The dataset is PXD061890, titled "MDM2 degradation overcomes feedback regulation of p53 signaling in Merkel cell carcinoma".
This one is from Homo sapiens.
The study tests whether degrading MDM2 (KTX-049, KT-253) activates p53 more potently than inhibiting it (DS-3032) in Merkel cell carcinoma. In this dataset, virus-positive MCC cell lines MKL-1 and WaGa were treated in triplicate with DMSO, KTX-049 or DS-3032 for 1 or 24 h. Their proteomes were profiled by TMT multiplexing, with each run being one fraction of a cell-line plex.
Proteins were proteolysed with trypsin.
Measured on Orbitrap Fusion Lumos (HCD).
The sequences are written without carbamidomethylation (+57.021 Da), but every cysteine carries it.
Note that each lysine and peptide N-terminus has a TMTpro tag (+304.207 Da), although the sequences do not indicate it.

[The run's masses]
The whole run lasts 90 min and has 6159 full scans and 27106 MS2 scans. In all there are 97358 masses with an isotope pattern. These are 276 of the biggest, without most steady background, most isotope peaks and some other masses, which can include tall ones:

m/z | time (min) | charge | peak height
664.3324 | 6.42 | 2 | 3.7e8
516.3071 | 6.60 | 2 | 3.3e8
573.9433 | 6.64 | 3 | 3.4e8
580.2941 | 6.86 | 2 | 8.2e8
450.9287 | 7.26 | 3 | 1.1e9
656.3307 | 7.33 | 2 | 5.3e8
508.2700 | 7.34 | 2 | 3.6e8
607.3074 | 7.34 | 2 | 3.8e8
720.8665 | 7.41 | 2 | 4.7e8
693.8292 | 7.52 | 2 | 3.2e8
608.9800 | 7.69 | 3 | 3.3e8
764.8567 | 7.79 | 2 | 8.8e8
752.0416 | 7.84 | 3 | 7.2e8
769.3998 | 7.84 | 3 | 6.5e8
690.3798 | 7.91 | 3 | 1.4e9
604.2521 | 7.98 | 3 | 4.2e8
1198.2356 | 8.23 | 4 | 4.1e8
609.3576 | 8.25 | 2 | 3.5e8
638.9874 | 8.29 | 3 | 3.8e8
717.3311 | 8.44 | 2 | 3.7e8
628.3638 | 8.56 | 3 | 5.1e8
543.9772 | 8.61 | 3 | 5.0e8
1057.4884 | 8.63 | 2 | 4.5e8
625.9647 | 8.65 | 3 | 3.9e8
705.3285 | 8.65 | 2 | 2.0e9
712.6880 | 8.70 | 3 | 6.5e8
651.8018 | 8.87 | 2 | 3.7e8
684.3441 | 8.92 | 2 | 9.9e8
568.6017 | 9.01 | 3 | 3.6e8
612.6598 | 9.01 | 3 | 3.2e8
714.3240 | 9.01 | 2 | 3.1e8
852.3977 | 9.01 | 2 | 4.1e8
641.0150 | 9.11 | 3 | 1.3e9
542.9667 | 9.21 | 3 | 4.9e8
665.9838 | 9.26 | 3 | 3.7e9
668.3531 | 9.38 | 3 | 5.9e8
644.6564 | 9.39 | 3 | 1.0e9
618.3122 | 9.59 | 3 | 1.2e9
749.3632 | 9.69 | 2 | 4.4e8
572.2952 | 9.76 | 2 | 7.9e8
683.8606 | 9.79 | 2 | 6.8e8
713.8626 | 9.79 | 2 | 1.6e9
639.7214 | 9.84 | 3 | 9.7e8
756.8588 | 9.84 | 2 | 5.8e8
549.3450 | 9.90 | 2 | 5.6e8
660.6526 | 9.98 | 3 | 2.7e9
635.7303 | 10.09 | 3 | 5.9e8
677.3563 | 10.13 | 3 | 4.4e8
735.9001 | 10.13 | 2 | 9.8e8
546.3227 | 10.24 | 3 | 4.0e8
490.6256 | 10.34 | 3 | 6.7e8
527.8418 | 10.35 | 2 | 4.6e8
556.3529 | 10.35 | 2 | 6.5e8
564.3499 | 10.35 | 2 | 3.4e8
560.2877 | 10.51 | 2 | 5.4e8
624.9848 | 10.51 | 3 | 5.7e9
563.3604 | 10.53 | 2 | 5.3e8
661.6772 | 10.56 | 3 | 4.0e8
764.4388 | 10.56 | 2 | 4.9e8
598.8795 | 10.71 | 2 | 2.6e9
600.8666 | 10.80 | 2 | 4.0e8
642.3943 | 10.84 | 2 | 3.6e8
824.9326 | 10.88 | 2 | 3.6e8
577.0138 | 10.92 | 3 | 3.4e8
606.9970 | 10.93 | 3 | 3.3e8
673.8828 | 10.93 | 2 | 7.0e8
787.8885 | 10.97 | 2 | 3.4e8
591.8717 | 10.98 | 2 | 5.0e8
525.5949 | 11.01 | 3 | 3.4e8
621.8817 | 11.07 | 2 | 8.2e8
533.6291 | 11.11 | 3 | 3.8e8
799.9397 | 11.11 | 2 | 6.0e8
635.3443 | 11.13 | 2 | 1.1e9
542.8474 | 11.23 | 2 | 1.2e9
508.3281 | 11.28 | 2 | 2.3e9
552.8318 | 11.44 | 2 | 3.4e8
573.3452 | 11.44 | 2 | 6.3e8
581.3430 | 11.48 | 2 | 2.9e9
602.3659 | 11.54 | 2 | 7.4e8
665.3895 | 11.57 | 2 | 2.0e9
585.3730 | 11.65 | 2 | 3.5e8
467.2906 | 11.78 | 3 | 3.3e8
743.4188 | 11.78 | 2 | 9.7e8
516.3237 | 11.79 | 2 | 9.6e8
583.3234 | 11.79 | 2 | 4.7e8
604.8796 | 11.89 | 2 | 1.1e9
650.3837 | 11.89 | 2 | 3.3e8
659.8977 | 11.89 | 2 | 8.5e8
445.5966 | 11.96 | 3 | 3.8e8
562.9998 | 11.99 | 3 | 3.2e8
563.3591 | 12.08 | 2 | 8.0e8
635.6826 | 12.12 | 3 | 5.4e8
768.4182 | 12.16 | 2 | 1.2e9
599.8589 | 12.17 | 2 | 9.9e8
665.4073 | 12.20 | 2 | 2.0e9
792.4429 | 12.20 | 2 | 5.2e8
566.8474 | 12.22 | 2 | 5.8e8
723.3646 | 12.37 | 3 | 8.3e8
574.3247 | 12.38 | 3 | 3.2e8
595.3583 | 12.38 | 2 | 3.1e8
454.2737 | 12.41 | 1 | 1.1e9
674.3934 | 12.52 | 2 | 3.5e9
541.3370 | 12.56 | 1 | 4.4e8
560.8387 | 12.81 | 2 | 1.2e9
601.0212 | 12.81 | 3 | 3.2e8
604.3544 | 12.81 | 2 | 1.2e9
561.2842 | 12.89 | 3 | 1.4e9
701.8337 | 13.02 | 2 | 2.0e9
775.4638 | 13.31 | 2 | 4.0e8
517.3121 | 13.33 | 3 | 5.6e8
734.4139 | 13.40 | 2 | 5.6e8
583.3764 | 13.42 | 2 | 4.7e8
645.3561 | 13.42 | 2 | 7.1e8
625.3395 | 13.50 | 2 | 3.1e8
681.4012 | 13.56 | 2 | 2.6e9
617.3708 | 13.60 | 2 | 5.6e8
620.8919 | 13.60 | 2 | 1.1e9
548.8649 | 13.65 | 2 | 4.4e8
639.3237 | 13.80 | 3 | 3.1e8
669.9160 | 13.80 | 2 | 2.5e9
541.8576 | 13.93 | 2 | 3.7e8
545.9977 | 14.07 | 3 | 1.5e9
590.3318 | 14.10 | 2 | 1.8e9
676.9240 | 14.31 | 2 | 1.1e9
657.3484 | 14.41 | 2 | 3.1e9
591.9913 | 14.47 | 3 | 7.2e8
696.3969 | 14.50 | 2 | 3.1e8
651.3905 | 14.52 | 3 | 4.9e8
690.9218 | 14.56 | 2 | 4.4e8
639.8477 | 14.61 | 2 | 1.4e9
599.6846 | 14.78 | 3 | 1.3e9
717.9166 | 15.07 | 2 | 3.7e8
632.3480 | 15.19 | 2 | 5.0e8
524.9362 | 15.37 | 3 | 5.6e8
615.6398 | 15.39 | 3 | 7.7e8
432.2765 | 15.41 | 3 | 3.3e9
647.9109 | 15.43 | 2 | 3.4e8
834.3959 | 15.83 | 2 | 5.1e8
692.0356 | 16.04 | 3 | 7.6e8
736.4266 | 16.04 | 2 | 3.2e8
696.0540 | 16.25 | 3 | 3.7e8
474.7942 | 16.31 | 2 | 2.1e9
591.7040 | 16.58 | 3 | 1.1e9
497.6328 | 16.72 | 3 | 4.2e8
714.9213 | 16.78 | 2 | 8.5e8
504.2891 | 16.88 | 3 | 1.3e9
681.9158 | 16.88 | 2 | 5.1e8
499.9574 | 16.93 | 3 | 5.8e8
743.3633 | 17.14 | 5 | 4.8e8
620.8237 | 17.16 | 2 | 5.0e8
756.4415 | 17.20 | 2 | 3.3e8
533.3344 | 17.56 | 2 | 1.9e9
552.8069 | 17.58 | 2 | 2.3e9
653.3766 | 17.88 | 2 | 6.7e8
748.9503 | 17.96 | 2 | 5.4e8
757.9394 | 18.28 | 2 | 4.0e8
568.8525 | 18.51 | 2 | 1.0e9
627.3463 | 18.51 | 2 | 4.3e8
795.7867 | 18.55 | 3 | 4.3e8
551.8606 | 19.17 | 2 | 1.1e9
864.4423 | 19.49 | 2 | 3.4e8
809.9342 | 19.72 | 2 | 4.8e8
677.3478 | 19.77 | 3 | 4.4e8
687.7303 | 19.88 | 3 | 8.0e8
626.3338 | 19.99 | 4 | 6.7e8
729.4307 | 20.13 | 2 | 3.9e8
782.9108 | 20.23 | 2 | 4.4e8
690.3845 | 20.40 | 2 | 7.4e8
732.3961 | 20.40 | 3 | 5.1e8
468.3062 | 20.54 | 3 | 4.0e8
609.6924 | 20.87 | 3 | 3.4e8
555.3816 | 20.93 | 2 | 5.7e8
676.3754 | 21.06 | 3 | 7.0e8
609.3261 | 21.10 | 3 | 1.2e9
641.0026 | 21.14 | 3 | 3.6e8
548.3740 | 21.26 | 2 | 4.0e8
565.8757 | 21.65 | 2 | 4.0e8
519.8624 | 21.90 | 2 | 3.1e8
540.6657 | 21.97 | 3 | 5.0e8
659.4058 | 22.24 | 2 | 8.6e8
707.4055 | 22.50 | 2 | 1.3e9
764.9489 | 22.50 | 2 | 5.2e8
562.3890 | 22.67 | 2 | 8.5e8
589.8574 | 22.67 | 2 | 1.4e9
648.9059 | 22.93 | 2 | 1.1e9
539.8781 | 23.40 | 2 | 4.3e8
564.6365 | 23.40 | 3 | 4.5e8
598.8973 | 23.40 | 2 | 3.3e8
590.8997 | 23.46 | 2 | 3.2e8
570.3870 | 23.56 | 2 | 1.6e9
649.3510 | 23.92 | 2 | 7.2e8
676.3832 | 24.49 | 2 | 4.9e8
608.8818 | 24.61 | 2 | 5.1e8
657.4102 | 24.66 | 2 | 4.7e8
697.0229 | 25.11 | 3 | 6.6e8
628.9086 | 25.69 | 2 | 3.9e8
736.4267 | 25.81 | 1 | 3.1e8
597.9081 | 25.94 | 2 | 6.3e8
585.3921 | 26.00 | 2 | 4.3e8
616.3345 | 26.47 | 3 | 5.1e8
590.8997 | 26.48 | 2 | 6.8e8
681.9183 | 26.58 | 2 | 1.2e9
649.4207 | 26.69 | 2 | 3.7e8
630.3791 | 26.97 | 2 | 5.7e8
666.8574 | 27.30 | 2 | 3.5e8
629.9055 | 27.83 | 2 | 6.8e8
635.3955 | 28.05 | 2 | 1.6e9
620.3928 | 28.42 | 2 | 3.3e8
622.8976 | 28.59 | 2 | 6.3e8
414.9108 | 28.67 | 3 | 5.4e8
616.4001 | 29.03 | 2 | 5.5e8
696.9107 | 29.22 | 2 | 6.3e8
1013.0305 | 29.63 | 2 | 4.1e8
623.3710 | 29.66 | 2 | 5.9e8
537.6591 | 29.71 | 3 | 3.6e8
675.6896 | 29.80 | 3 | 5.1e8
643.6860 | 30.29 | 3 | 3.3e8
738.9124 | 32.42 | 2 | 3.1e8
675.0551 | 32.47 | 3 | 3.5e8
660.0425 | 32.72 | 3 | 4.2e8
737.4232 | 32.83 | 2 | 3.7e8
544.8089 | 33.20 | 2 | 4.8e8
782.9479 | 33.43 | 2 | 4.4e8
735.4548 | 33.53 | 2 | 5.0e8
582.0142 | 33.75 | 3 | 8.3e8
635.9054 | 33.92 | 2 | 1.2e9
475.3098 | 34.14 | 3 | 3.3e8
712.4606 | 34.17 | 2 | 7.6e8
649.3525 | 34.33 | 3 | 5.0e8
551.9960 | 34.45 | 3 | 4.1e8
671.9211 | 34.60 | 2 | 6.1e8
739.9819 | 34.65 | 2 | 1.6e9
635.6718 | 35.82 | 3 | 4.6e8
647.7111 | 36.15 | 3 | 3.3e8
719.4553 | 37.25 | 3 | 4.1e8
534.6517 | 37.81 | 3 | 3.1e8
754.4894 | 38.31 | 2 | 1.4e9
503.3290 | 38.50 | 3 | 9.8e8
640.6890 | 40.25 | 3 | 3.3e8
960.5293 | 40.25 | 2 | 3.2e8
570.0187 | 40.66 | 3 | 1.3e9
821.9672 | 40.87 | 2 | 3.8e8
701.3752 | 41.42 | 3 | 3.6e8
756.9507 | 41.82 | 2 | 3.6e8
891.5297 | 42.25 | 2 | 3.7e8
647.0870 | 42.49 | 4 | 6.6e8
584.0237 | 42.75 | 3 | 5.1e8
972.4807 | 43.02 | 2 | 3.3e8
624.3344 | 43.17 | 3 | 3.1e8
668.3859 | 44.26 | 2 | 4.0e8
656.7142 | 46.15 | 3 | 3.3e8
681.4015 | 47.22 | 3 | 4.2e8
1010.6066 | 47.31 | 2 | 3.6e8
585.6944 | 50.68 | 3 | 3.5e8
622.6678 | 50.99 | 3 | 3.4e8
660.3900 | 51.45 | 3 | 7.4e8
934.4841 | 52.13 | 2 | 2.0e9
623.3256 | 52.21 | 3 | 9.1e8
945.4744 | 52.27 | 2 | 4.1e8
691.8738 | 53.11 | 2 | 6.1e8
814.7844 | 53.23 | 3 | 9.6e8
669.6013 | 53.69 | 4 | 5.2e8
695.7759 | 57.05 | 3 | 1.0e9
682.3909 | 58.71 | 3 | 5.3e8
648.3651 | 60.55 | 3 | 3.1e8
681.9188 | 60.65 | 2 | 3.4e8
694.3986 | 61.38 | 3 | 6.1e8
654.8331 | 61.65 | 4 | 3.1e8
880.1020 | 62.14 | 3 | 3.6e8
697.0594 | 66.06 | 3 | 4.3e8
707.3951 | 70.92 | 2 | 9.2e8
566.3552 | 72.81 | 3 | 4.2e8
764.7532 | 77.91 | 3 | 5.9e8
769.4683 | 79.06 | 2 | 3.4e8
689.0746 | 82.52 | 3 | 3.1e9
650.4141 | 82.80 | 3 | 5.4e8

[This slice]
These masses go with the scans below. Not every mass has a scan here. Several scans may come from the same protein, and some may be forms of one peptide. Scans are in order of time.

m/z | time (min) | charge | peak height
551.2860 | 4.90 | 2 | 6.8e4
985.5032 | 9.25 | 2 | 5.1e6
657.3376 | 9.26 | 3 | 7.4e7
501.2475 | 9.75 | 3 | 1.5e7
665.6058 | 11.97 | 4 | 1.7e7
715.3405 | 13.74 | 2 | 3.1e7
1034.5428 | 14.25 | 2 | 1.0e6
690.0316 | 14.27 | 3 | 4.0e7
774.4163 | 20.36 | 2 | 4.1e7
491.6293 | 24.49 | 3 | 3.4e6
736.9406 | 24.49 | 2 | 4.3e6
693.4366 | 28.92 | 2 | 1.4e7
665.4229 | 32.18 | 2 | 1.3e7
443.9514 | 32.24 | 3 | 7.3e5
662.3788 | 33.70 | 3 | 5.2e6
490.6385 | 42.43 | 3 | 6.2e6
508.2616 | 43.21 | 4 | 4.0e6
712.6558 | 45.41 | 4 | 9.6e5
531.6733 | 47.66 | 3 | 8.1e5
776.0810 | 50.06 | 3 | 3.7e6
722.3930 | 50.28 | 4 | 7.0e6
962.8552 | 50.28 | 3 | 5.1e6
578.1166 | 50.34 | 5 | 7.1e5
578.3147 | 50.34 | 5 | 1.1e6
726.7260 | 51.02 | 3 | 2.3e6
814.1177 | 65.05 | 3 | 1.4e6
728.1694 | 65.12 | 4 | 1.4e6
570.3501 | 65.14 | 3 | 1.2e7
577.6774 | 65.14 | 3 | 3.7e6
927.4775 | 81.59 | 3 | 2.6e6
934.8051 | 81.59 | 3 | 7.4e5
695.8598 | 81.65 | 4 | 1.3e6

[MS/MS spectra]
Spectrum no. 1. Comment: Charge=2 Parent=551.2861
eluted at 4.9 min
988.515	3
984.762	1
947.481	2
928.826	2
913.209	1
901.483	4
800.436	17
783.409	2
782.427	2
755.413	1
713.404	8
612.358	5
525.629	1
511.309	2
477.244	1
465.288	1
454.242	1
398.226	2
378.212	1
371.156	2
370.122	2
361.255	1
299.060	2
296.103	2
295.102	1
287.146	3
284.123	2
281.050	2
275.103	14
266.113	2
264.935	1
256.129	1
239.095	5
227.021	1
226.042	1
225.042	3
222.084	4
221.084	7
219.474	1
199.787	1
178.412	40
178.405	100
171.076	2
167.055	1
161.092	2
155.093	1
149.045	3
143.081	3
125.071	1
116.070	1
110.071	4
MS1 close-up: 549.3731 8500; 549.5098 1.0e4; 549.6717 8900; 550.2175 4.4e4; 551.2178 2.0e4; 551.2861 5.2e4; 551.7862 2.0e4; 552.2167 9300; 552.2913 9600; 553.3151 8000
Identified fragments: nothing assigned
Hits: no confident match

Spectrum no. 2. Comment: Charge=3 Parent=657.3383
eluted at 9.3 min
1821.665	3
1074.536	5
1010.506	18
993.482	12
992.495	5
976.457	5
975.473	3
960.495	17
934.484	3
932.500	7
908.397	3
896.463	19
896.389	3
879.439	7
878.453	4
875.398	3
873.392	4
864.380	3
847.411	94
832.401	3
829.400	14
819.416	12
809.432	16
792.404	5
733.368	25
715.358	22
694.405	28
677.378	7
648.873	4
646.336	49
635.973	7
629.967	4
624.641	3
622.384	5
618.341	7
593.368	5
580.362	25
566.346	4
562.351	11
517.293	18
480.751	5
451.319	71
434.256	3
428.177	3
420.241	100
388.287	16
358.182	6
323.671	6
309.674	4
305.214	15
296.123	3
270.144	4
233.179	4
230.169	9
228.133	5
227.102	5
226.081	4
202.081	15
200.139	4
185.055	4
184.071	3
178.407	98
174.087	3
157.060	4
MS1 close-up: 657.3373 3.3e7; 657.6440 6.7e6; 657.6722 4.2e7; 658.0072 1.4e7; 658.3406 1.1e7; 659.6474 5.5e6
Identified fragments: b1 (420.24) | b5 (847.41) | y1 (451.32) | b3 (646.34) | y3 (694.41) | b4 (733.37) | y2 (580.36) | b4-H2O (715.36) | y5 (896.46) | b2 (517.29) | y6 (1010.51) | b6 (960.50) | y4 (809.43) | int. SN (202.08) | intact tag (305.21) | b5-H2O (829.40) | a5 (819.42) | y6-NH3 (993.48) | y2-H2O (562.35) | y3-NH3 (677.38) | y5-NH3 (879.44) | a3 (618.34) | a6 (932.50) | y6-H2O (992.50) | int. PE (227.10) | y4-NH3 (792.40) | b7 (1074.54) | int. NI (228.13) | y5-H2O (878.45) | int. NI-CO (200.14) | int. SN-H2O (184.07) | int. PESN (428.18) | int. SN-CO (174.09)
Hits:
  DPESNINSDNEK	0.99
Source protein: ATP-dependent DNA/RNA helicase DHX36 (DHX36, Q9H2U1)

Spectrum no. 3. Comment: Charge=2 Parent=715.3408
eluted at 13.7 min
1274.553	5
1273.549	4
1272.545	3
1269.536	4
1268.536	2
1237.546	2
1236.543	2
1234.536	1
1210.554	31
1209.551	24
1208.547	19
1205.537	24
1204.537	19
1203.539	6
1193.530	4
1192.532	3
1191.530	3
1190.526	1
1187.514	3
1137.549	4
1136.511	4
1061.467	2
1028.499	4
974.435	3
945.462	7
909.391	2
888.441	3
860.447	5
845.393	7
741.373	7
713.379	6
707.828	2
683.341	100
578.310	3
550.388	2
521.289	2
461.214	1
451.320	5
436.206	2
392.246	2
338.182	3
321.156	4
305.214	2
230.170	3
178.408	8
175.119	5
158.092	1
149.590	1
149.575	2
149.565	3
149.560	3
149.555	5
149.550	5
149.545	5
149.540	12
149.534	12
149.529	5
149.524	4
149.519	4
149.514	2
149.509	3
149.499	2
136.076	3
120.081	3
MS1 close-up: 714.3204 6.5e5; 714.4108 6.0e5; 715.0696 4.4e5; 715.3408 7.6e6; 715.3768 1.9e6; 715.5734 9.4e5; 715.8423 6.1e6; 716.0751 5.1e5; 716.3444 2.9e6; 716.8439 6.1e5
Identified fragments: precursor-CH4SO++ (683.34) | b4 (741.37) | y7-CH4SO (845.39) | b6 (945.46) | a4 (713.38) | y1 (175.12) | a5 (860.45) | y2-NH3 (321.16) | b7-CH4SO (1028.50) | b5 (888.44) | y2 (338.18) | immonium Y (136.08) | immonium F (120.08) | b3 (578.31) | y8-CH4SO (974.44) | b1 (392.25) | b2 (521.29) | b8-H2O (1237.55) | y7 (909.39) | intact tag (305.21) | y1-NH3 (158.09)
Hits:
  SEGYFGM[Oxidation]YR	0.90
Source protein: Mitochondrial glutamate carrier 1 (SLC25A22, Q9H936)

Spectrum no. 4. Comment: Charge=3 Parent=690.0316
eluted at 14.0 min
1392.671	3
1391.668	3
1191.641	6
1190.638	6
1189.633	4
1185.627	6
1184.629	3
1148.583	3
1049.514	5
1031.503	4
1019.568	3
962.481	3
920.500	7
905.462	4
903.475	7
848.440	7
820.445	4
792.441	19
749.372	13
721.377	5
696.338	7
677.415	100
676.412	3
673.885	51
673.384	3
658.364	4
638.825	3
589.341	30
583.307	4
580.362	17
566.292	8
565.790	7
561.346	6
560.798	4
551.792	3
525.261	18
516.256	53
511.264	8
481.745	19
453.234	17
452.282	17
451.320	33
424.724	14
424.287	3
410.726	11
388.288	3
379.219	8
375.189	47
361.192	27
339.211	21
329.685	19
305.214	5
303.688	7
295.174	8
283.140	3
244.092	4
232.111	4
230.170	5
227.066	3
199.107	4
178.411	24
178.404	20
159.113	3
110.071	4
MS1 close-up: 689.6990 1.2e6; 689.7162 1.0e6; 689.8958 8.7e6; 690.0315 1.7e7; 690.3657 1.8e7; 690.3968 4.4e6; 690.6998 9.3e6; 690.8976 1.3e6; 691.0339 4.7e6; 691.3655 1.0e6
Identified fragments: y3 (677.42) | b7-H2O++ (516.26) | b3++ (375.19) | y1 (451.32) | b2 (589.34) | y3++ (339.21) | b6++ (481.75) | y4 (792.44) | b7++ (525.26) | y2 (580.36) | b1 (452.28) | b5++ (453.23) | b4++ (424.72) | b3 (749.37) | b8-H2O++ 13C (566.29) | b2++ (295.17) | y5 (920.50) | b10++ (696.34) | b4 (848.44) | y5-NH3 (903.48) | b8-H2O++ (565.79) | a2 (561.35) | b7 (1049.51) | intact tag (305.21) | a3 (721.38) | b7-H2O (1031.50) | immonium H (110.07) | b5 (905.46) | int. QD (244.09) | a4 (820.45) | b10 13C (1392.67) | b6 (962.48) | b10 (1391.67) | a1 (424.29) | b8 (1148.58) | b9++ (638.83) | y6 (1019.57)
Hits:
  FHCVGGSVQDPEK	0.99
Source protein: Neuroendocrine convertase 2 (PCSK2, P16519)

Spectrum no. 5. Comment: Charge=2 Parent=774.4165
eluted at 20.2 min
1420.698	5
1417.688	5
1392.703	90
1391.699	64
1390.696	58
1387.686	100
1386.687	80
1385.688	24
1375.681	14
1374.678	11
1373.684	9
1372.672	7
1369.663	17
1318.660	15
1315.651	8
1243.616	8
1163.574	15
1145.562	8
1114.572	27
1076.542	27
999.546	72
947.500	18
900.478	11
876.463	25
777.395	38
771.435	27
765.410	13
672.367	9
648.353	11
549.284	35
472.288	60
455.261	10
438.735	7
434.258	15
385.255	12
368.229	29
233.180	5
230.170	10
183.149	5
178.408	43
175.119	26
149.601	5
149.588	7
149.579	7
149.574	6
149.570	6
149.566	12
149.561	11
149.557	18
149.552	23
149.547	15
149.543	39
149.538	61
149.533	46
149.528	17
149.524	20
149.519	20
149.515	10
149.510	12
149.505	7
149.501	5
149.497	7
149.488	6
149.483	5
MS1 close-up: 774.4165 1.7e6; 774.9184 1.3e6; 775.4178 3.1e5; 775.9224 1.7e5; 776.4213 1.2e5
Identified fragments: y9 (999.55) | y4 (472.29) | b4 (777.40) | b2 (549.28) | y3-NH3 (368.23) | y7 (771.44) | y10 (1114.57) | b7 (1076.54) | y1 (175.12) | b5 (876.46) | b6 (947.50) | b8 (1163.57) | b1 (434.26) | precursor-H2O++ (765.41) | y3 (385.26) | y8 (900.48) | b3 (648.35) | y4-NH3 (455.26) | y6 (672.37) | b8-H2O (1145.56)
Hits:
  EDVEVAESPLR	0.99
Source protein: Nuclear pore complex protein Nup88 (NUP88, Q99567)

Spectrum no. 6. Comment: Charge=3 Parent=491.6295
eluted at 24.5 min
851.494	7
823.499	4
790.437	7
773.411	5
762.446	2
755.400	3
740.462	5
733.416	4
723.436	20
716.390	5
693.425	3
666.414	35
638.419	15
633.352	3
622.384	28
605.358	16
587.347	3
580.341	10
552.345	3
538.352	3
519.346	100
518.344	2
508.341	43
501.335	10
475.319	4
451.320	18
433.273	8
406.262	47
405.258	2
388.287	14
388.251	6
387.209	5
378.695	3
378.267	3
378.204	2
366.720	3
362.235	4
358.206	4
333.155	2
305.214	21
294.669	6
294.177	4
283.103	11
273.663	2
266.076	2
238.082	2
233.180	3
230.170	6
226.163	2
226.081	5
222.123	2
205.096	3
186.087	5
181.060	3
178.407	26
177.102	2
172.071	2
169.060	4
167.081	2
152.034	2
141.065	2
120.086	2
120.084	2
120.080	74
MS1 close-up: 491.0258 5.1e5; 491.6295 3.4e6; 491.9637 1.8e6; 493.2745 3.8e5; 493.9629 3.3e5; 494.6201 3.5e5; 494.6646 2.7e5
Identified fragments: b2 (519.35) | immonium F (120.08) | b1 (406.26) | y2 (508.34) | b3 (666.41) | y3 (622.38) | intact tag (305.21) | b4 (723.44) | y1 (451.32) | y3-NH3 (605.36) | a3 (638.42) | b2-H2O (501.34) | b5 (851.49) | y5-NH3 (790.44) | int. GQ (186.09) | y4-NH3 (733.42) | a5 (823.50) | a1 (378.27) | int. FG (205.10) | int. FG-CO (177.10) | int. NG (172.07) | y1++ (226.16) | int. FGQ (333.16)
Hits:
  TLFGQNGK	0.99
Source protein: Nuclear pore complex protein Nup88 (NUP88, Q99567)

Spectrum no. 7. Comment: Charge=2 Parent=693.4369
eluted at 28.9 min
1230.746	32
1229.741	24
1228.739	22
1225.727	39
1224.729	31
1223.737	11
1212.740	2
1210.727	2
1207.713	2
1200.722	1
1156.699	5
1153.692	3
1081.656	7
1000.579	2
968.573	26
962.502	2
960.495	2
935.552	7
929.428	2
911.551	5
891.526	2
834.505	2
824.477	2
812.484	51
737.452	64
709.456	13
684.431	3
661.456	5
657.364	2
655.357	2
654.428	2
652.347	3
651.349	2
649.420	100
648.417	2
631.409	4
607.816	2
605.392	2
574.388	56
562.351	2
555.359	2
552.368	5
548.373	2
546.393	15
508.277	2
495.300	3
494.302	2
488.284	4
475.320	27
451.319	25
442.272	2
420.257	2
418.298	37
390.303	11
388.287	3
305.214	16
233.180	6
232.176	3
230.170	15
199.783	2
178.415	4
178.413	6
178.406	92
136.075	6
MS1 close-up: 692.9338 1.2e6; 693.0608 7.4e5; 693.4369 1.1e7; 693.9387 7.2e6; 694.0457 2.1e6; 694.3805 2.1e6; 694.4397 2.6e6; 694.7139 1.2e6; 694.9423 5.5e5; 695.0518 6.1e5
Identified fragments: y3 (649.42) | b4 (737.45) | b3 (574.39) | y4 (812.48) | b1 (418.30) | b2 (475.32) | y6 (968.57) | y1 (451.32) | intact tag (305.21) | a3 (546.39) | a4 (709.46) | a1 (390.30) | b6 (935.55) | immonium Y (136.08) | y2 (552.37) | y5 (911.55) | y3-H2O (631.41) | precursor-H2O++ (684.43) | b5 (834.51)
Hits:
  LGVYPTK	0.99
Source protein: Non-structural maintenance of chromosomes element 3 homolog (NSMCE3, Q96MG7)

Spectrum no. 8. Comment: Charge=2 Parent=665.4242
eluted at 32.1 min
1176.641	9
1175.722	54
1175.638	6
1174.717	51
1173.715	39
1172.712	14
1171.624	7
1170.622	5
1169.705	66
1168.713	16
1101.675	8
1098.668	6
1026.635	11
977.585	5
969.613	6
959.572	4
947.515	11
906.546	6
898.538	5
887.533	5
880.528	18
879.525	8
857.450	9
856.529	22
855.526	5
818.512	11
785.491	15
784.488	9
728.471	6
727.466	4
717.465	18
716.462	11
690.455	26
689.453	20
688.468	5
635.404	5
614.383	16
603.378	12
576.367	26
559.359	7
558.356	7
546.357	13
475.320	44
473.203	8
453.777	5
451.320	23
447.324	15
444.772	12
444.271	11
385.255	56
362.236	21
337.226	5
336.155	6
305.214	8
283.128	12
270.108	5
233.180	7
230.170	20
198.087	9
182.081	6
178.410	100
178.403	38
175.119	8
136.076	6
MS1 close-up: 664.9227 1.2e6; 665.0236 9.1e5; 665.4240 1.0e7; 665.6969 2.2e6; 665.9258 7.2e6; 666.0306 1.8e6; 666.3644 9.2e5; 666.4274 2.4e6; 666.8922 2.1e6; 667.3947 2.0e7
Identified fragments: b2 (475.32) | y1 (451.32) | b1 (362.24) | y2 (614.38) | a2 (447.32) | b3 (546.36) | b4 (603.38) | b5 (716.46) | y4 (784.49) | b6 (879.53) | intact tag (305.21) | immonium Y (136.08) | y5 (855.53) | a5 (688.47) | y3 (727.47)
Hits:
  GIAGLYK	0.99
Source protein: Mitochondrial glutamate carrier 1 (SLC25A22, Q9H936)

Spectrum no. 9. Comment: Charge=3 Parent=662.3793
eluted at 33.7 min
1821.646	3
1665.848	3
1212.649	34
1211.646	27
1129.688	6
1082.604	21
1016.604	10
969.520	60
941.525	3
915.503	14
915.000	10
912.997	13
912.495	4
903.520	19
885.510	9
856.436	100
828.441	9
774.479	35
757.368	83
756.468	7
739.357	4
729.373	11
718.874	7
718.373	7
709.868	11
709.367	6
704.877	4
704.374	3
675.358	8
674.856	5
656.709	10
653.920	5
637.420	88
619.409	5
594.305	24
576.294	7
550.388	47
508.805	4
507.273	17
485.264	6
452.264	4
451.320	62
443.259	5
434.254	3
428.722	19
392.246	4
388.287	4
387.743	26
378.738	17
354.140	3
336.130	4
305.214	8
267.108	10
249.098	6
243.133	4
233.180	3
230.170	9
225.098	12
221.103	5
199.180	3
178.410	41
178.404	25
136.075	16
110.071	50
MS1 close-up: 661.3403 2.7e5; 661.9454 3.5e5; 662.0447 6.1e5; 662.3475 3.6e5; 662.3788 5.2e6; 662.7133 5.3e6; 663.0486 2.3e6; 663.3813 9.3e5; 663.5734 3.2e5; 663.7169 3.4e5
Identified fragments: b5 (856.44) | y3 (637.42) | b4 (757.37) | y1 (451.32) | b6 (969.52) | immonium H (110.07) | y2 (550.39) | y4 (774.48) | b8 13C (1212.65) | b8 (1211.65) | y4++ (387.74) | b3 (594.31) | b7 (1082.60) | y5 (903.52) | b2 (507.27) | y4-H2O++ (378.74) | immonium Y (136.08) | int. HS (225.10) | a4 (729.37) | int. EH (267.11) | y6 (1016.60) | precursor-NH3+++ (656.71) | a5 (828.44) | y5-H2O (885.51) | intact tag (305.21) | b10++ 13C (718.87) | b3-H2O (576.29) | y4-H2O (756.47) | b10++ (718.37) | y7 (1129.69) | int. EH-H2O (249.10) | b10-H2O++ (709.37) | y5-H2O++ (443.26) | y3-H2O (619.41) | b9++ (674.86) | b4-H2O (739.36) | int. EHS-H2O (336.13) | y6++ (508.81) | b1 (392.25) | y5++ (452.26) | int. LE (243.13) | int. EHS (354.14) | a6 (941.53)
Hits:
  SDSYVLLEHSVK	0.99
Source protein: Anaphase-promoting complex subunit 5 (ANAPC5, Q9UJX4)

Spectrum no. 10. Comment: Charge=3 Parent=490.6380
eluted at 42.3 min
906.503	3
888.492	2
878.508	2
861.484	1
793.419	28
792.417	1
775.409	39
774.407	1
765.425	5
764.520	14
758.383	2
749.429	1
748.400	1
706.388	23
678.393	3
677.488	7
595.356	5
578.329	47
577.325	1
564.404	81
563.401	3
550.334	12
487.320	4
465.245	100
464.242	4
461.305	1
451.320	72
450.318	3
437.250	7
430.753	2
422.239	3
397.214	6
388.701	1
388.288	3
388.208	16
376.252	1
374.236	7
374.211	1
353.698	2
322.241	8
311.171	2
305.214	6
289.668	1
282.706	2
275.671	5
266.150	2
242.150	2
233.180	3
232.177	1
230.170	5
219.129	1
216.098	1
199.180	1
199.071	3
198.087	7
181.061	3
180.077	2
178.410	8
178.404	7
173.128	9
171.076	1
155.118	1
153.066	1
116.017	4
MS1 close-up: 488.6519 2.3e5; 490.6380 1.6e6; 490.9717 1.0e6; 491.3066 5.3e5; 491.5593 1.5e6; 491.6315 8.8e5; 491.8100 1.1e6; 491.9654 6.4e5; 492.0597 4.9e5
Identified fragments: b1 (465.25) | y2 (564.40) | y1 (451.32) | b2 (578.33) | b4-H2O (775.41) | b4 (793.42) | b3 (706.39) | y4 (764.52) | a2 (550.33) | y3 (677.49) | int. QS-H2O (198.09) | a1 (437.25) | intact tag (305.21) | a4 (765.43) | a3 (678.39) | b5 (906.50) | b5-H2O (888.49) | y2++ (282.71) | int. IQ (242.15) | a5 (878.51) | int. QS (216.10)
Hits:
  CIQSILK	0.99
Source protein: Nuclear pore complex protein Nup88 (NUP88, Q99567)

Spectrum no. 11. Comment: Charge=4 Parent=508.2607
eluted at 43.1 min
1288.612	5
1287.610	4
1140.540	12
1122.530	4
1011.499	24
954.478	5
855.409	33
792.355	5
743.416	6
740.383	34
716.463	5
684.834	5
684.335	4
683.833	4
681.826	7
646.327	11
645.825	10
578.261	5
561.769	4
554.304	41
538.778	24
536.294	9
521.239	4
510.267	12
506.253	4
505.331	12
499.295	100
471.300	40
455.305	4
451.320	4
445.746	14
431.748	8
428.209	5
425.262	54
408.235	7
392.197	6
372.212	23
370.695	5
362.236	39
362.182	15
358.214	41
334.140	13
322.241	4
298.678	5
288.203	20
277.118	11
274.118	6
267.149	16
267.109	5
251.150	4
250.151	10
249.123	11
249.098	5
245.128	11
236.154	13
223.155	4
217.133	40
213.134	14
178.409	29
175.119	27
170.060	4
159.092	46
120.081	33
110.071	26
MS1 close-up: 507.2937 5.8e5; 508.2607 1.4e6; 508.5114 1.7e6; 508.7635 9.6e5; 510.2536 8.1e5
Identified fragments: b2 (499.30) | y3 (425.26) | immonium W (159.09) | y4 (554.30) | int. PF-CO (217.13) | a2 (471.30) | b1 (362.24) | y5 (740.38) | y6 (855.41) | immonium F (120.08) | y1 (175.12) | immonium H (110.07) | b7++ (538.78) | y8 (1011.50) | b4++ (372.21) | y2 (288.20) | y5-NH3++ (362.18) | y3++ (213.13) | b5++ (445.75) | int. FEG (334.14) | b6++ (510.27) | y9 (1140.54) | int. PF (245.13) | int. FE-CO (249.12) | int. FE (277.12) | b9++ 13C (646.33) | b9++ (645.83) | b2++ (250.15) | y4-H2O (536.29) | y3-NH3 (408.24) | int. PFF (392.20) | b4 (743.42) | y5++ (370.70) | y6++ (428.21) | b3++ (298.68) | int. PFFEG (578.26) | int. EH-H2O (249.10) | y7 (954.48) | int. EH (267.11) | y10 13C (1288.61) | int. PFFE (521.24) | int. HI-CO (223.16) | y10 (1287.61) | int. HI (251.15) | y8++ (506.25) | y9-H2O (1122.53) | y9-H2O++ (561.77)
Hits:
  GHPFFEGVDWEHIR	0.99
Source protein: Serine/threonine-protein kinase 38-like (STK38L, Q9Y2H1)

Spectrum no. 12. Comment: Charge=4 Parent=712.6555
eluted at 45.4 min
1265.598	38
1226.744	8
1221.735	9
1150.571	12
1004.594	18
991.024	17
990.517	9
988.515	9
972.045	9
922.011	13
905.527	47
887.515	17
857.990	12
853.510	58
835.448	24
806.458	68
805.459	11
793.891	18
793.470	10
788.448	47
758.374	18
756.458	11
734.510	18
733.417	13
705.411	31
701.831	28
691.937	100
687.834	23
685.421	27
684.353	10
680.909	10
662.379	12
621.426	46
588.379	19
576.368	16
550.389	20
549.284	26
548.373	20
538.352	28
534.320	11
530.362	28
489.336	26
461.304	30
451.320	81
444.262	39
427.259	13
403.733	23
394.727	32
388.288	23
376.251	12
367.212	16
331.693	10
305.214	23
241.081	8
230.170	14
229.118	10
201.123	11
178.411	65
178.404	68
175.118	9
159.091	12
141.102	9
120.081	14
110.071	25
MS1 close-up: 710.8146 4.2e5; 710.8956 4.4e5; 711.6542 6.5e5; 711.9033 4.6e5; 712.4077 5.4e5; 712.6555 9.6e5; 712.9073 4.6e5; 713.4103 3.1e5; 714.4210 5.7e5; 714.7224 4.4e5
Identified fragments: y7++ (691.94) | y1 (451.32) | b5 (806.46) | y5 (853.51) | b5-H2O (788.45) | b6 (905.53) | b4 (705.41) | int. PK (530.36) | y2 (538.35) | y3 (685.42) | b2 (489.34) | intact tag (305.21) | a3 (548.37) | b7 (1004.59) | b6-H2O (887.52) | b3 (576.37) | immonium F (120.08) | y5++ (427.26) | y11++ (922.01) | b1 (376.25) | y4 (756.46) | int. LS (201.12) | int. VE (229.12)
Hits:
  ALSETVVEESDPKPAFSK selected as M+1	0.99
Source protein: Volume-regulated anion channel subunit LRRC8A (LRRC8A, Q8IWT6)

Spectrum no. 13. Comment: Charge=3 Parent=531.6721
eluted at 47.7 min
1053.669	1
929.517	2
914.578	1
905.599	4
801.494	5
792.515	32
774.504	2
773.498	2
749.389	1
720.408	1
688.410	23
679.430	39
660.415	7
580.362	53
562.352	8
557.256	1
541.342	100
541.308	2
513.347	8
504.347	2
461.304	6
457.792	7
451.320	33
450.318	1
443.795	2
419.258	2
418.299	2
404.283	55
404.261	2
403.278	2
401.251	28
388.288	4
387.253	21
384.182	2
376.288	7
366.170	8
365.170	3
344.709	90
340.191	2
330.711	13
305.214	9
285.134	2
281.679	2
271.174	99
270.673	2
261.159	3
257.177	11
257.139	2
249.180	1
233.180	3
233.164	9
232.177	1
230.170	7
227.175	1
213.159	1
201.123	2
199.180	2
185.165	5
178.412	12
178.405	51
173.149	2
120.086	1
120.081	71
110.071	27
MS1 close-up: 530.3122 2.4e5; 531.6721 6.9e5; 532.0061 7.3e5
Identified fragments: b2 (541.34) | b2++ (271.17) | b3++ (344.71) | immonium F (120.08) | b1 (404.28) | y2 (580.36) | y3 (679.43) | y1 (451.32) | y4 (792.52) | b4++ (401.25) | immonium H (110.07) | b3 (688.41) | intact tag (305.21) | int. FI-CO (233.16) | y2-H2O (562.35) | a2 (513.35) | a3 (660.42) | a1 (376.29) | b5++ (457.79) | b4 (801.49) | int. LV-CO (185.17) | y5 (905.60) | int. FI (261.16) | int. HF-CO (257.14) | y2-H2O++ (281.68) | int. IL-CO (199.18) | y4-H2O (774.50) | int. HF (285.13) | a4 (773.50) | int. LV (213.16) | b5 (914.58) | int. IL (227.18)
Hits:
  VHFILVEK	0.99
Source protein: tRNA:m(4)X modification enzyme TRM13 homolog (TRMT13, Q9NUP7)

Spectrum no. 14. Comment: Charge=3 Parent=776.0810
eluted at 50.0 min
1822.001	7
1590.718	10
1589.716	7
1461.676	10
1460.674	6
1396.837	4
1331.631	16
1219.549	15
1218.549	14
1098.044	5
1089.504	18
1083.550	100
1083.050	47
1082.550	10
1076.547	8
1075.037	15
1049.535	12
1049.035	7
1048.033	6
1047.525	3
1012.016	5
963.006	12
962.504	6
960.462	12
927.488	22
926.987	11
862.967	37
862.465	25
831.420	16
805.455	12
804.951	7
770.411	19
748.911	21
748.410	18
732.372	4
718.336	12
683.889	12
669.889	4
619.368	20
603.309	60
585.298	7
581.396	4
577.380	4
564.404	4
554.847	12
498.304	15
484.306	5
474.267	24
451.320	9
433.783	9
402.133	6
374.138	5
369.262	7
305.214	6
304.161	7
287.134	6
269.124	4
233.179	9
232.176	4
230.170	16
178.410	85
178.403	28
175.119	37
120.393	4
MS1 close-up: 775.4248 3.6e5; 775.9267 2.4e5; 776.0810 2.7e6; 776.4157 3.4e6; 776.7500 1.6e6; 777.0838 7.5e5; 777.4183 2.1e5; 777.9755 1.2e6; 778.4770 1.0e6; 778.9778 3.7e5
Identified fragments: y5 (603.31) | b9++ 13C (862.97) | y1 (175.12) | b9++ (862.47) | y4 (474.27) | b10++ 13C (927.49) | b7++ 13C (748.91) | b5++ (619.37) | precursor-NH3+++ (770.41) | b7++ (748.41) | y9 (1089.50) | y7 (831.42) | y11 (1331.63) | y10 13C (1219.55) | b3++ (498.30) | y10 (1218.55) | b11++ 13C (963.01) | b6++ (683.89) | y6 (718.34) | y8 (960.46) | b4++ (554.85) | b8++ 13C (805.46) | b10++ (926.99) | y13 13C (1590.72) | y12 13C (1461.68) | b2++ (433.78) | b1++ (369.26) | y13 (1589.72) | b8++ (804.95) | y2 (304.16) | y5-H2O (585.30) | y12 (1460.67) | intact tag (305.21) | b11++ (962.50) | y2-NH3 (287.13)
Hits:
  KEELEEELDEAVER	0.99
Source protein: Neuroendocrine convertase 2 (PCSK2, P16519)

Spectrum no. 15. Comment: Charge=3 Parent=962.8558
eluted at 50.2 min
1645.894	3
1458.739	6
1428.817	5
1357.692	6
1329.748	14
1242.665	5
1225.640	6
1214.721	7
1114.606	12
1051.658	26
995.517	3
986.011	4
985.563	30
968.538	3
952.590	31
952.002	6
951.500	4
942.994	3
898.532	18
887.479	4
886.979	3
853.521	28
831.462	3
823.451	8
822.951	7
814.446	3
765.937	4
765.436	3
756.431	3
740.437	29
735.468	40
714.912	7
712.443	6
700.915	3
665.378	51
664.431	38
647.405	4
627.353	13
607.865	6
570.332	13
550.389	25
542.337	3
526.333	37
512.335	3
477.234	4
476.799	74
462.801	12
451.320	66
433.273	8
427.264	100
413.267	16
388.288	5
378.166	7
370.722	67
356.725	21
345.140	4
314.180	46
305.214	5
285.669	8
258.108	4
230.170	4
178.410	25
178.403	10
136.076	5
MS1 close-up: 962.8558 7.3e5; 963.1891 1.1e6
Identified fragments: b6++ (427.26) | b7++ (476.80) | b5++ (370.72) | y1 (451.32) | b10++ (665.38) | b4++ (314.18) | y4 (735.47) | y3 (664.43) | b8++ (526.33) | b7 (952.59) | y6 (985.56) | b5 (740.44) | b6 (853.52) | b8 (1051.66) | y2 (550.39) | y5 (898.53) | b10 (1329.75) | b3 (570.33) | b4 (627.35) | y7 (1114.61) | b3++ (285.67) | b13++ 13C (823.45) | b2 (433.27) | b9 (1214.72) | b11++ (714.91) | int. VYD (378.17) | b13++ (822.95) | y10 (1458.74) | b15++ 13C (952.00) | b9++ (607.87) | a5 (712.44) | y9 (1357.69) | y8-NH3 (1225.64) | b11 (1428.82) | y8 (1242.67) | intact tag (305.21) | immonium Y (136.08) | b14++ 13C (887.48) | int. VVYD (477.23) | int. TDQ (345.14) | b16-H2O++ (986.01) | b15++ (951.50) | int. QE (258.11) | b12++ 13C (765.94) | y3-NH3 (647.41) | b14++ (886.98) | a3 (542.34) | b12++ (765.44) | b12-H2O++ (756.43) | b15-NH3++ (942.99) | y6-NH3 (968.54)
Hits:
  GAHGIIVVYDVTDQESYANVK	0.99
Source protein: Ras-related protein Rab-1B (RAB1B, Q9H0U4)

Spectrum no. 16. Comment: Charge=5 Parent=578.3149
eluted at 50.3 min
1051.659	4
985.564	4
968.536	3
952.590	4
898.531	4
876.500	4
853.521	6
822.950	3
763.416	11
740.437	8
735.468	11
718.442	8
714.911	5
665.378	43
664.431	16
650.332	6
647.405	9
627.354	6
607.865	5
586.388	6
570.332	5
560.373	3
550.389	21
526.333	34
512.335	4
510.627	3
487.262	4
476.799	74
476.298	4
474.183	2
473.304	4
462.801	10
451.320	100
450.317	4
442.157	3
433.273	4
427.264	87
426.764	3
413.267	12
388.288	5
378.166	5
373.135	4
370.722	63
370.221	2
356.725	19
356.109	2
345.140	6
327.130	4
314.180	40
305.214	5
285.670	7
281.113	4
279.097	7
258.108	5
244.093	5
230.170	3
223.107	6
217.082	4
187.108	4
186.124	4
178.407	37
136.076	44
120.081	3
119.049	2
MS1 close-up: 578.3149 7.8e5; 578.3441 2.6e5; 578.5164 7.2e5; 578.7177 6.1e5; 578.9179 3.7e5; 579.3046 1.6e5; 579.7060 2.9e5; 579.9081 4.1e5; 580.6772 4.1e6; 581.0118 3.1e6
Identified fragments: y1 (451.32) | b6++ (427.26) | b7++ (476.80) | b5++ (370.72) | immonium Y (136.08) | b10++ (665.38) | b4++ (314.18) | b8++ (526.33) | y2 (550.39) | y3 (664.43) | y4 (735.47) | y3-NH3 (647.41) | b5 (740.44) | y4-NH3 (718.44) | int. YD (279.10) | b3++ (285.67) | b6 (853.52) | b4 (627.35) | int. TDQ (345.14) | int. DQ (244.09) | b3 (570.33) | b11++ (714.91) | intact tag (305.21) | b9++ (607.87) | int. VYD (378.17) | int. QE (258.11) | b7 (952.59) | int. TDQ-H2O (327.13) | b2 (433.27) | y6 (985.56) | b8 (1051.66) | y5 (898.53) | int. TD (217.08) | int. DQE (373.14) | b13++ (822.95) | y6-NH3 (968.54) | int. TDQE (474.18)
Hits:
  GAHGIIVVYDVTDQESYANVK selected as M+1	0.90
  GAHGIIVVYDVTDQ[Deamidated]ESYANVK	0.05
The extra dalton could be deamidation or an isotope peak.
Source protein: Ras-related protein Rab-1B (RAB1B, Q9H0U4)

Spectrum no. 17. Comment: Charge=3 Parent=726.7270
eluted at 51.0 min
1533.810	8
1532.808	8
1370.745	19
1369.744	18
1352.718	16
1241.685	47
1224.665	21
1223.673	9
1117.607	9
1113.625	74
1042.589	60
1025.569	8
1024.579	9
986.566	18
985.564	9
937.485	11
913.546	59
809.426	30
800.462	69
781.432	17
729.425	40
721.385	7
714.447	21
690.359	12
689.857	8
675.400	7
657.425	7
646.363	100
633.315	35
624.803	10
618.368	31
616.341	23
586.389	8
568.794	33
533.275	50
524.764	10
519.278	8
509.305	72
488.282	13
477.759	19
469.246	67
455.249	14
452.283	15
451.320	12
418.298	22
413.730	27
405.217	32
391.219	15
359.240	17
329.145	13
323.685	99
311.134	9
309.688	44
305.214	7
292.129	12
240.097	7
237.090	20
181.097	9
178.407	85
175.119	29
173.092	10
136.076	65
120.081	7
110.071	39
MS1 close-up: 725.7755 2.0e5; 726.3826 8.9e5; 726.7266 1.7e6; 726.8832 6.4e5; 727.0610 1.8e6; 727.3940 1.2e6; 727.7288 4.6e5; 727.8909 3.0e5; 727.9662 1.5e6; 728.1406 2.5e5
Identified fragments: b3 (646.36) | b3++ (323.69) | y10 (1113.63) | b2 (509.31) | y7 (800.46) | b5++ (469.25) | immonium Y (136.08) | y9 (1042.59) | y8 (913.55) | b6++ (533.28) | y11 (1241.69) | y6 (729.43) | immonium H (110.07) | b8++ (633.32) | b7++ (568.79) | b4++ (405.22) | a3 (618.37) | b4 (809.43) | y1 (175.12) | y5 (616.34) | y11-NH3 (1224.67) | y12 13C (1370.75) | y12 (1369.74) | y3 (359.24) | a4 (781.43) | y12-NH3 (1352.72) | b1 (452.28) | int. QAE (329.15) | y4 (488.28) | int. YQ (292.13) | b9++ 13C (690.36) | b5 (937.49) | b6-NH3++ (524.76) | b8-NH3++ (624.80) | y9-H2O (1024.58) | y11-H2O (1223.67) | int. QAE-H2O (311.13) | y9-NH3 (1025.57) | y13 13C (1533.81) | b9++ (689.86) | y13 (1532.81) | immonium F (120.08) | intact tag (305.21)
Hits:
  FGHYQQAELALQEAIR	0.99
Source protein: Anaphase-promoting complex subunit 5 (ANAPC5, Q9UJX4)

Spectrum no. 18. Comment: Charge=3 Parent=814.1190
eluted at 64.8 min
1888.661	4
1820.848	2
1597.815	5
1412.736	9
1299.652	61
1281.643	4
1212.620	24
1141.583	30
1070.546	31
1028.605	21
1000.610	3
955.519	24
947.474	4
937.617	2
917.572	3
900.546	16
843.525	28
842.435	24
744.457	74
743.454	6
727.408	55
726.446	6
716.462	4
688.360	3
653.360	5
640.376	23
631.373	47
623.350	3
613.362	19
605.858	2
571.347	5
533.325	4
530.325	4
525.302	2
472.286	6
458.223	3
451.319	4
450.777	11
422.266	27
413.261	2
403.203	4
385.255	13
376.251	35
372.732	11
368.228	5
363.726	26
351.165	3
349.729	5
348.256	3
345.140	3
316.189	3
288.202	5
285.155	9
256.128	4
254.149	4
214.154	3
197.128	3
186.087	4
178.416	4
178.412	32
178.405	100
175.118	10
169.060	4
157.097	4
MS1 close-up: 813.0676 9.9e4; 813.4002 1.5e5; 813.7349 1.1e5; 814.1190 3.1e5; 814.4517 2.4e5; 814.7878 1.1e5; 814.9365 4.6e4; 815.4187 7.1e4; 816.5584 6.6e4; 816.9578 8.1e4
Identified fragments: b5 (744.46) | y13 (1299.65) | y7 (727.41) | b4 (631.37) | b1 (376.25) | y10 (1070.55) | y11 (1141.58) | b6 (843.53) | y9 (955.52) | y12 (1212.62) | y8 (842.44) | y6 (640.38) | b8 (1028.61) | b4-H2O (613.36) | b7 (900.55) | y3 (385.26) | y1 (175.12) | int. VGQ (285.16) | y14 (1412.74) | y4 (472.29) | b5-H2O (726.45) | y2 (288.20) | y16 (1597.82) | y3-NH3 (368.23) | b3 (530.33) | y13-H2O (1281.64) | a5 (716.46) | int. GQ (186.09) | int. PGT (256.13) | int. VG (157.10) | y6-NH3 (623.35) | int. SAAD (345.14) | a8 (1000.61) | a1 (348.26) | int. PGTLVG (525.30)
Hits:
  APGTLVGQISAADLDSPASPIR	0.99
Source protein: Cadherin-24 (CDH24, Q86UP0)

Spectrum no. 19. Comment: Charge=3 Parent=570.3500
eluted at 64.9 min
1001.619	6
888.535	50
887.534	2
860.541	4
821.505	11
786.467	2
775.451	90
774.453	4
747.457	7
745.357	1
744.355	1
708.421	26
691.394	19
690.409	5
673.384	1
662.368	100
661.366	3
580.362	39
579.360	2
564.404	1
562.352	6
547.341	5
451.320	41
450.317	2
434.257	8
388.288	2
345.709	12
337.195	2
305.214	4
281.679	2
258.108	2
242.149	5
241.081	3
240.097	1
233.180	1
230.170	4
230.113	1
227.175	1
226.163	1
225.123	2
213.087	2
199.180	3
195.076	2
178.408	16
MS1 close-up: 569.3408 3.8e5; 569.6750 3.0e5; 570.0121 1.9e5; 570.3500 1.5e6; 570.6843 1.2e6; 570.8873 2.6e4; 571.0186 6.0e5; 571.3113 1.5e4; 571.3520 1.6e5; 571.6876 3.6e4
Identified fragments: b3 (662.37) | b4 (775.45) | b5 (888.54) | y1 (451.32) | y2 (580.36) | y3 (708.42) | y3-NH3 (691.39) | y3-H2O++ (345.71) | y4 (821.51) | b1 (434.26) | a4 (747.46) | y2-H2O (562.35) | b6 (1001.62) | int. LQ (242.15) | b2 (547.34) | y3-H2O (690.41) | intact tag (305.21) | a5 (860.54) | int. IL-CO (199.18) | int. QE (258.11) | y2-H2O++ (281.68) | int. IL (227.18) | int. QE-H2O (240.10) | y1++ (226.16) | int. QE-CO (230.11)
Hits:
  ELDILLQEK	0.99
Source protein: ATP-dependent DNA/RNA helicase DHX36 (DHX36, Q9H2U1)

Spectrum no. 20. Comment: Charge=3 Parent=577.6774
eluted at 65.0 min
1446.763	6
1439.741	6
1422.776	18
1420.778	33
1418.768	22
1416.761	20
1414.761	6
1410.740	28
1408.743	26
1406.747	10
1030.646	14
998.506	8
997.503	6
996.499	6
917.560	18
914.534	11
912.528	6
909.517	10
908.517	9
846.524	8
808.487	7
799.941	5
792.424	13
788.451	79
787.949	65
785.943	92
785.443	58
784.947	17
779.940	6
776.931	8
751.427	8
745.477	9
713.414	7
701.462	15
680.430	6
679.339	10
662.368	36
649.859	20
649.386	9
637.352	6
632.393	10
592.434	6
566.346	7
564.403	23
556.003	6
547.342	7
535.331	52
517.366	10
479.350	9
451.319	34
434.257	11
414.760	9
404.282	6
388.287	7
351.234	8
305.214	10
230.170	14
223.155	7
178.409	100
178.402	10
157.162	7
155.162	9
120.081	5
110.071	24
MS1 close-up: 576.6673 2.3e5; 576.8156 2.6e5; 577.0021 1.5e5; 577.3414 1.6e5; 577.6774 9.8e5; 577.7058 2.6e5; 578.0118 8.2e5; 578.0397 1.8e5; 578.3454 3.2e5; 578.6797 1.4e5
Identified fragments: nothing assigned
Hits: unassigned

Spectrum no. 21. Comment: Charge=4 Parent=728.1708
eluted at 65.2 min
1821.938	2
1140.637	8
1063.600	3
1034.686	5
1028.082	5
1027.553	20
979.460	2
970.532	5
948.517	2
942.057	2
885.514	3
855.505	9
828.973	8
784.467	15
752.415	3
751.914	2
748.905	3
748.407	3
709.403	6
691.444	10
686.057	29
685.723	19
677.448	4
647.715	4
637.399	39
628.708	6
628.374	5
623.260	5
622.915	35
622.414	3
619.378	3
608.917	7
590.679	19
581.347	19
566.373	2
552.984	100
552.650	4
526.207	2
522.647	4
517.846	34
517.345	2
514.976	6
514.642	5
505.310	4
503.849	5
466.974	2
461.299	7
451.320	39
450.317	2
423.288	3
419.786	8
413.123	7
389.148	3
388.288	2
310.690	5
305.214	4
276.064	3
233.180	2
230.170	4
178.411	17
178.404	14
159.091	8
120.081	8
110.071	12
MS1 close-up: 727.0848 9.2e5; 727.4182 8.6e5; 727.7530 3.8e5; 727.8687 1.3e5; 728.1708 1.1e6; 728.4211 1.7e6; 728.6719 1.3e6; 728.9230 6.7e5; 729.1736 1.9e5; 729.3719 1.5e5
Identified fragments: b9+++ (552.98) | y2 (637.40) | y1 (451.32) | b6++ (622.92) | b4++ (517.85) | b13+++ 13C (686.06) | y6 (1027.55) | b10+++ (590.68) | b13+++ (685.72) | y3 (784.47) | immonium H (110.07) | b7++ (691.44) | y4 (855.51) | b2++ (419.79) | b9++ (828.97) | y7 (1140.64) | immonium W (159.09) | immonium F (120.08) | b7+++ (461.30) | int. HCD (413.12) | b11+++ 13C (628.71) | b8+++ 13C (514.98) | b14+++ (709.40) | b4 (1034.69) | y5 (970.53) | y2-NH3++ (310.69) | b8+++ (514.64) | int. PLHCD (623.26) | b13++ (1028.08) | b11+++ (628.37) | intact tag (305.21) | int. CDI (389.15) | b10++ (885.51) | b14++ (1063.60) | int. CD (276.06) | int. LHCD (526.21) | b11++ (942.06) | b5++ (566.37)
Hits:
  TKPVPLHCDIIGDAFWK	0.99
Source protein: Probable tRNA(His) guanylyltransferase (THG1L, Q9NWX6)

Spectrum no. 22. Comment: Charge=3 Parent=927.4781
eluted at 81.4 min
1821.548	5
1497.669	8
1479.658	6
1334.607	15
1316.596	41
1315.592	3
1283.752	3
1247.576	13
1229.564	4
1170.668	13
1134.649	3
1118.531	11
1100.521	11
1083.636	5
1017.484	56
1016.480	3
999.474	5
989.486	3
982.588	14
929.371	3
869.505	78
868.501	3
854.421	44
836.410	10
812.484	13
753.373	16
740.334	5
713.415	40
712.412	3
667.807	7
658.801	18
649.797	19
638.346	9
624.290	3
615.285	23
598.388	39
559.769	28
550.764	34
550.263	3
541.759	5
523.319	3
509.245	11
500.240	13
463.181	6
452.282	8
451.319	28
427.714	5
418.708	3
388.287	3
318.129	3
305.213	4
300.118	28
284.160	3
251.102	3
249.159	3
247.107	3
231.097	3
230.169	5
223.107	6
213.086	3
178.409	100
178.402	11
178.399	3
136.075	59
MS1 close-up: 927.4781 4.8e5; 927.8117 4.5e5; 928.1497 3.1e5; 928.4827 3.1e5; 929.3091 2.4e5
Identified fragments: y5 (869.51) | immonium Y (136.08) | b6 (1017.48) | b5 (854.42) | b9-H2O (1316.60) | y3 (713.42) | y2 (598.39) | int. TES-H2O (300.12) | y1 (451.32) | b4 (753.37) | b9 (1334.61) | y6 (982.59) | y4 (812.48) | b8 (1247.58) | y8 (1170.67) | b7 (1118.53) | b7-H2O (1100.52) | b5-H2O (836.41) | b3 (638.35) | b10 (1497.67) | b1 (452.28) | b10-H2O (1479.66) | int. SY-CO (223.11) | b6-H2O (999.47) | y7 (1083.64) | b8-H2O (1229.56) | intact tag (305.21) | int. TE (231.10) | y9 (1283.75) | int. TE-H2O (213.09) | a6 (989.49) | int. TES (318.13) | b2 (523.32) | int. SY (251.10)
Hits:
  FADDTYTESYISTIGVDFK	0.99
Source protein: Ras-related protein Rab-1B (RAB1B, Q9H0U4) (or a close relative)

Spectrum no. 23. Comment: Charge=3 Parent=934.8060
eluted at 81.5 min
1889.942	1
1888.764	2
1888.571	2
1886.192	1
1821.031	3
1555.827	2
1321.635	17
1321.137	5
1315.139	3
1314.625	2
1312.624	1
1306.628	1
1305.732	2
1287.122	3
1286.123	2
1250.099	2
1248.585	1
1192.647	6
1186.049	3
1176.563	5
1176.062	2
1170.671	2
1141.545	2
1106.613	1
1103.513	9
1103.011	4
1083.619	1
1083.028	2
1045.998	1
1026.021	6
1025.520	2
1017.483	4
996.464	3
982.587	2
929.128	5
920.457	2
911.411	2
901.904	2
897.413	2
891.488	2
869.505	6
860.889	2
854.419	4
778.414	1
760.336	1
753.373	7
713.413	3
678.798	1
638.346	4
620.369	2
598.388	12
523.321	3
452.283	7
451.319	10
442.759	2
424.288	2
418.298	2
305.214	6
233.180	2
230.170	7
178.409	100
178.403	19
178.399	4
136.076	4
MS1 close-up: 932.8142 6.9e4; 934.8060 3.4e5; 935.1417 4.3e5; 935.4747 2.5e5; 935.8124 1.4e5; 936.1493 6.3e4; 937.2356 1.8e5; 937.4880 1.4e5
Identified fragments: nothing assigned
Hits: no reliable match

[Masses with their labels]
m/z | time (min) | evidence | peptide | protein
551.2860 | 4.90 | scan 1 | unknown | -
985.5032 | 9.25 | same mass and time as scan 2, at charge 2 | DPESNINSDNEK | DHX36
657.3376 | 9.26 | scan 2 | DPESNINSDNEK | DHX36
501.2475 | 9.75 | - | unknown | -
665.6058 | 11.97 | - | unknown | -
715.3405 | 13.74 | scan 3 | SEGYFGM[Oxidation]YR | SLC25A22
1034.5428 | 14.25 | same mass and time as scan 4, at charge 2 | FHCVGGSVQDPEK | PCSK2
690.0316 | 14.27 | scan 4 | FHCVGGSVQDPEK | PCSK2
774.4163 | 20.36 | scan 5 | EDVEVAESPLR | NUP88
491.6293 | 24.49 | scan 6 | TLFGQNGK | NUP88
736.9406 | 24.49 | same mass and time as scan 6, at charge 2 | TLFGQNGK | NUP88
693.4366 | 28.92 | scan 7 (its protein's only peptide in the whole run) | LGVYPTK | NSMCE3 (rests on one peptide)
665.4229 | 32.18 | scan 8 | GIAGLYK | SLC25A22
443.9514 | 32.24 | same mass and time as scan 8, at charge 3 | GIAGLYK | SLC25A22
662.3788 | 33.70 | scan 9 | SDSYVLLEHSVK | ANAPC5
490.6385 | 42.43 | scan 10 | CIQSILK | NUP88
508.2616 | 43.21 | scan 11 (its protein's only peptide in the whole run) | GHPFFEGVDWEHIR | STK38L (rests on one peptide)
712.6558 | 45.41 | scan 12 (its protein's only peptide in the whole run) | ALSETVVEESDPKPAFSK selected as M+1 | LRRC8A (rests on one peptide)
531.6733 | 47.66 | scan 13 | VHFILVEK | TRMT13
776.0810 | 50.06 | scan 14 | KEELEEELDEAVER | PCSK2
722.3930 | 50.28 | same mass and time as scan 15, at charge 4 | GAHGIIVVYDVTDQESYANVK | RAB1B
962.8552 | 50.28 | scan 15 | GAHGIIVVYDVTDQESYANVK | RAB1B
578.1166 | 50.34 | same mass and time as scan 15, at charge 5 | GAHGIIVVYDVTDQESYANVK | RAB1B
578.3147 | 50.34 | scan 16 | GAHGIIVVYDVTDQESYANVK selected as M+1 | RAB1B
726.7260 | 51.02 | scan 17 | FGHYQQAELALQEAIR | ANAPC5
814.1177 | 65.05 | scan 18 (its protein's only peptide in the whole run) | APGTLVGQISAADLDSPASPIR | CDH24 (rests on one peptide)
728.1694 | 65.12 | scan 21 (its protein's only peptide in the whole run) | TKPVPLHCDIIGDAFWK | THG1L (rests on one peptide)
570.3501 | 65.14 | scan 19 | ELDILLQEK | DHX36
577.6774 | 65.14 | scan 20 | unknown | -
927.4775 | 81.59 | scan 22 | FADDTYTESYISTIGVDFK | RAB1B (or a close relative)
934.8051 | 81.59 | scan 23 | unknown | -
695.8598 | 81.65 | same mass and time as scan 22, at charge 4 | FADDTYTESYISTIGVDFK | RAB1B (or a close relative)

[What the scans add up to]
- Scans 2 and 19: 2 peptides of ATP-dependent DNA/RNA helicase DHX36 (DHX36, Q9H2U1). These scans cover residues 818-829 and 952-960 of its 1008 residues.
- Scans 3 and 8: 2 peptides of Mitochondrial glutamate carrier 1 (SLC25A22, Q9H936). These scans cover residues 59-67 and 182-188 of its 323 residues.
- Scans 4 and 14: 2 peptides of Neuroendocrine convertase 2 (PCSK2, P16519). These scans cover residues 466-478 and 616-629 of its 638 residues.
- Scans 5, 6 and 10: 3 peptides of Nuclear pore complex protein Nup88 (NUP88, Q99567). These scans cover residues 252-259, 510-520 and 713-719 of its 741 residues.
- Scans 9 and 17: 2 peptides of Anaphase-promoting complex subunit 5 (ANAPC5, Q9UJX4). These scans cover residues 314-329 and 355-366 of its 755 residues.
- Scans 15, 16 and 22: 2 peptides of Ras-related protein Rab-1B (RAB1B, Q9H0U4). These scans cover residues 28-46 and 80-100 of its 201 residues. 1 of the peptides could also come from a close relative.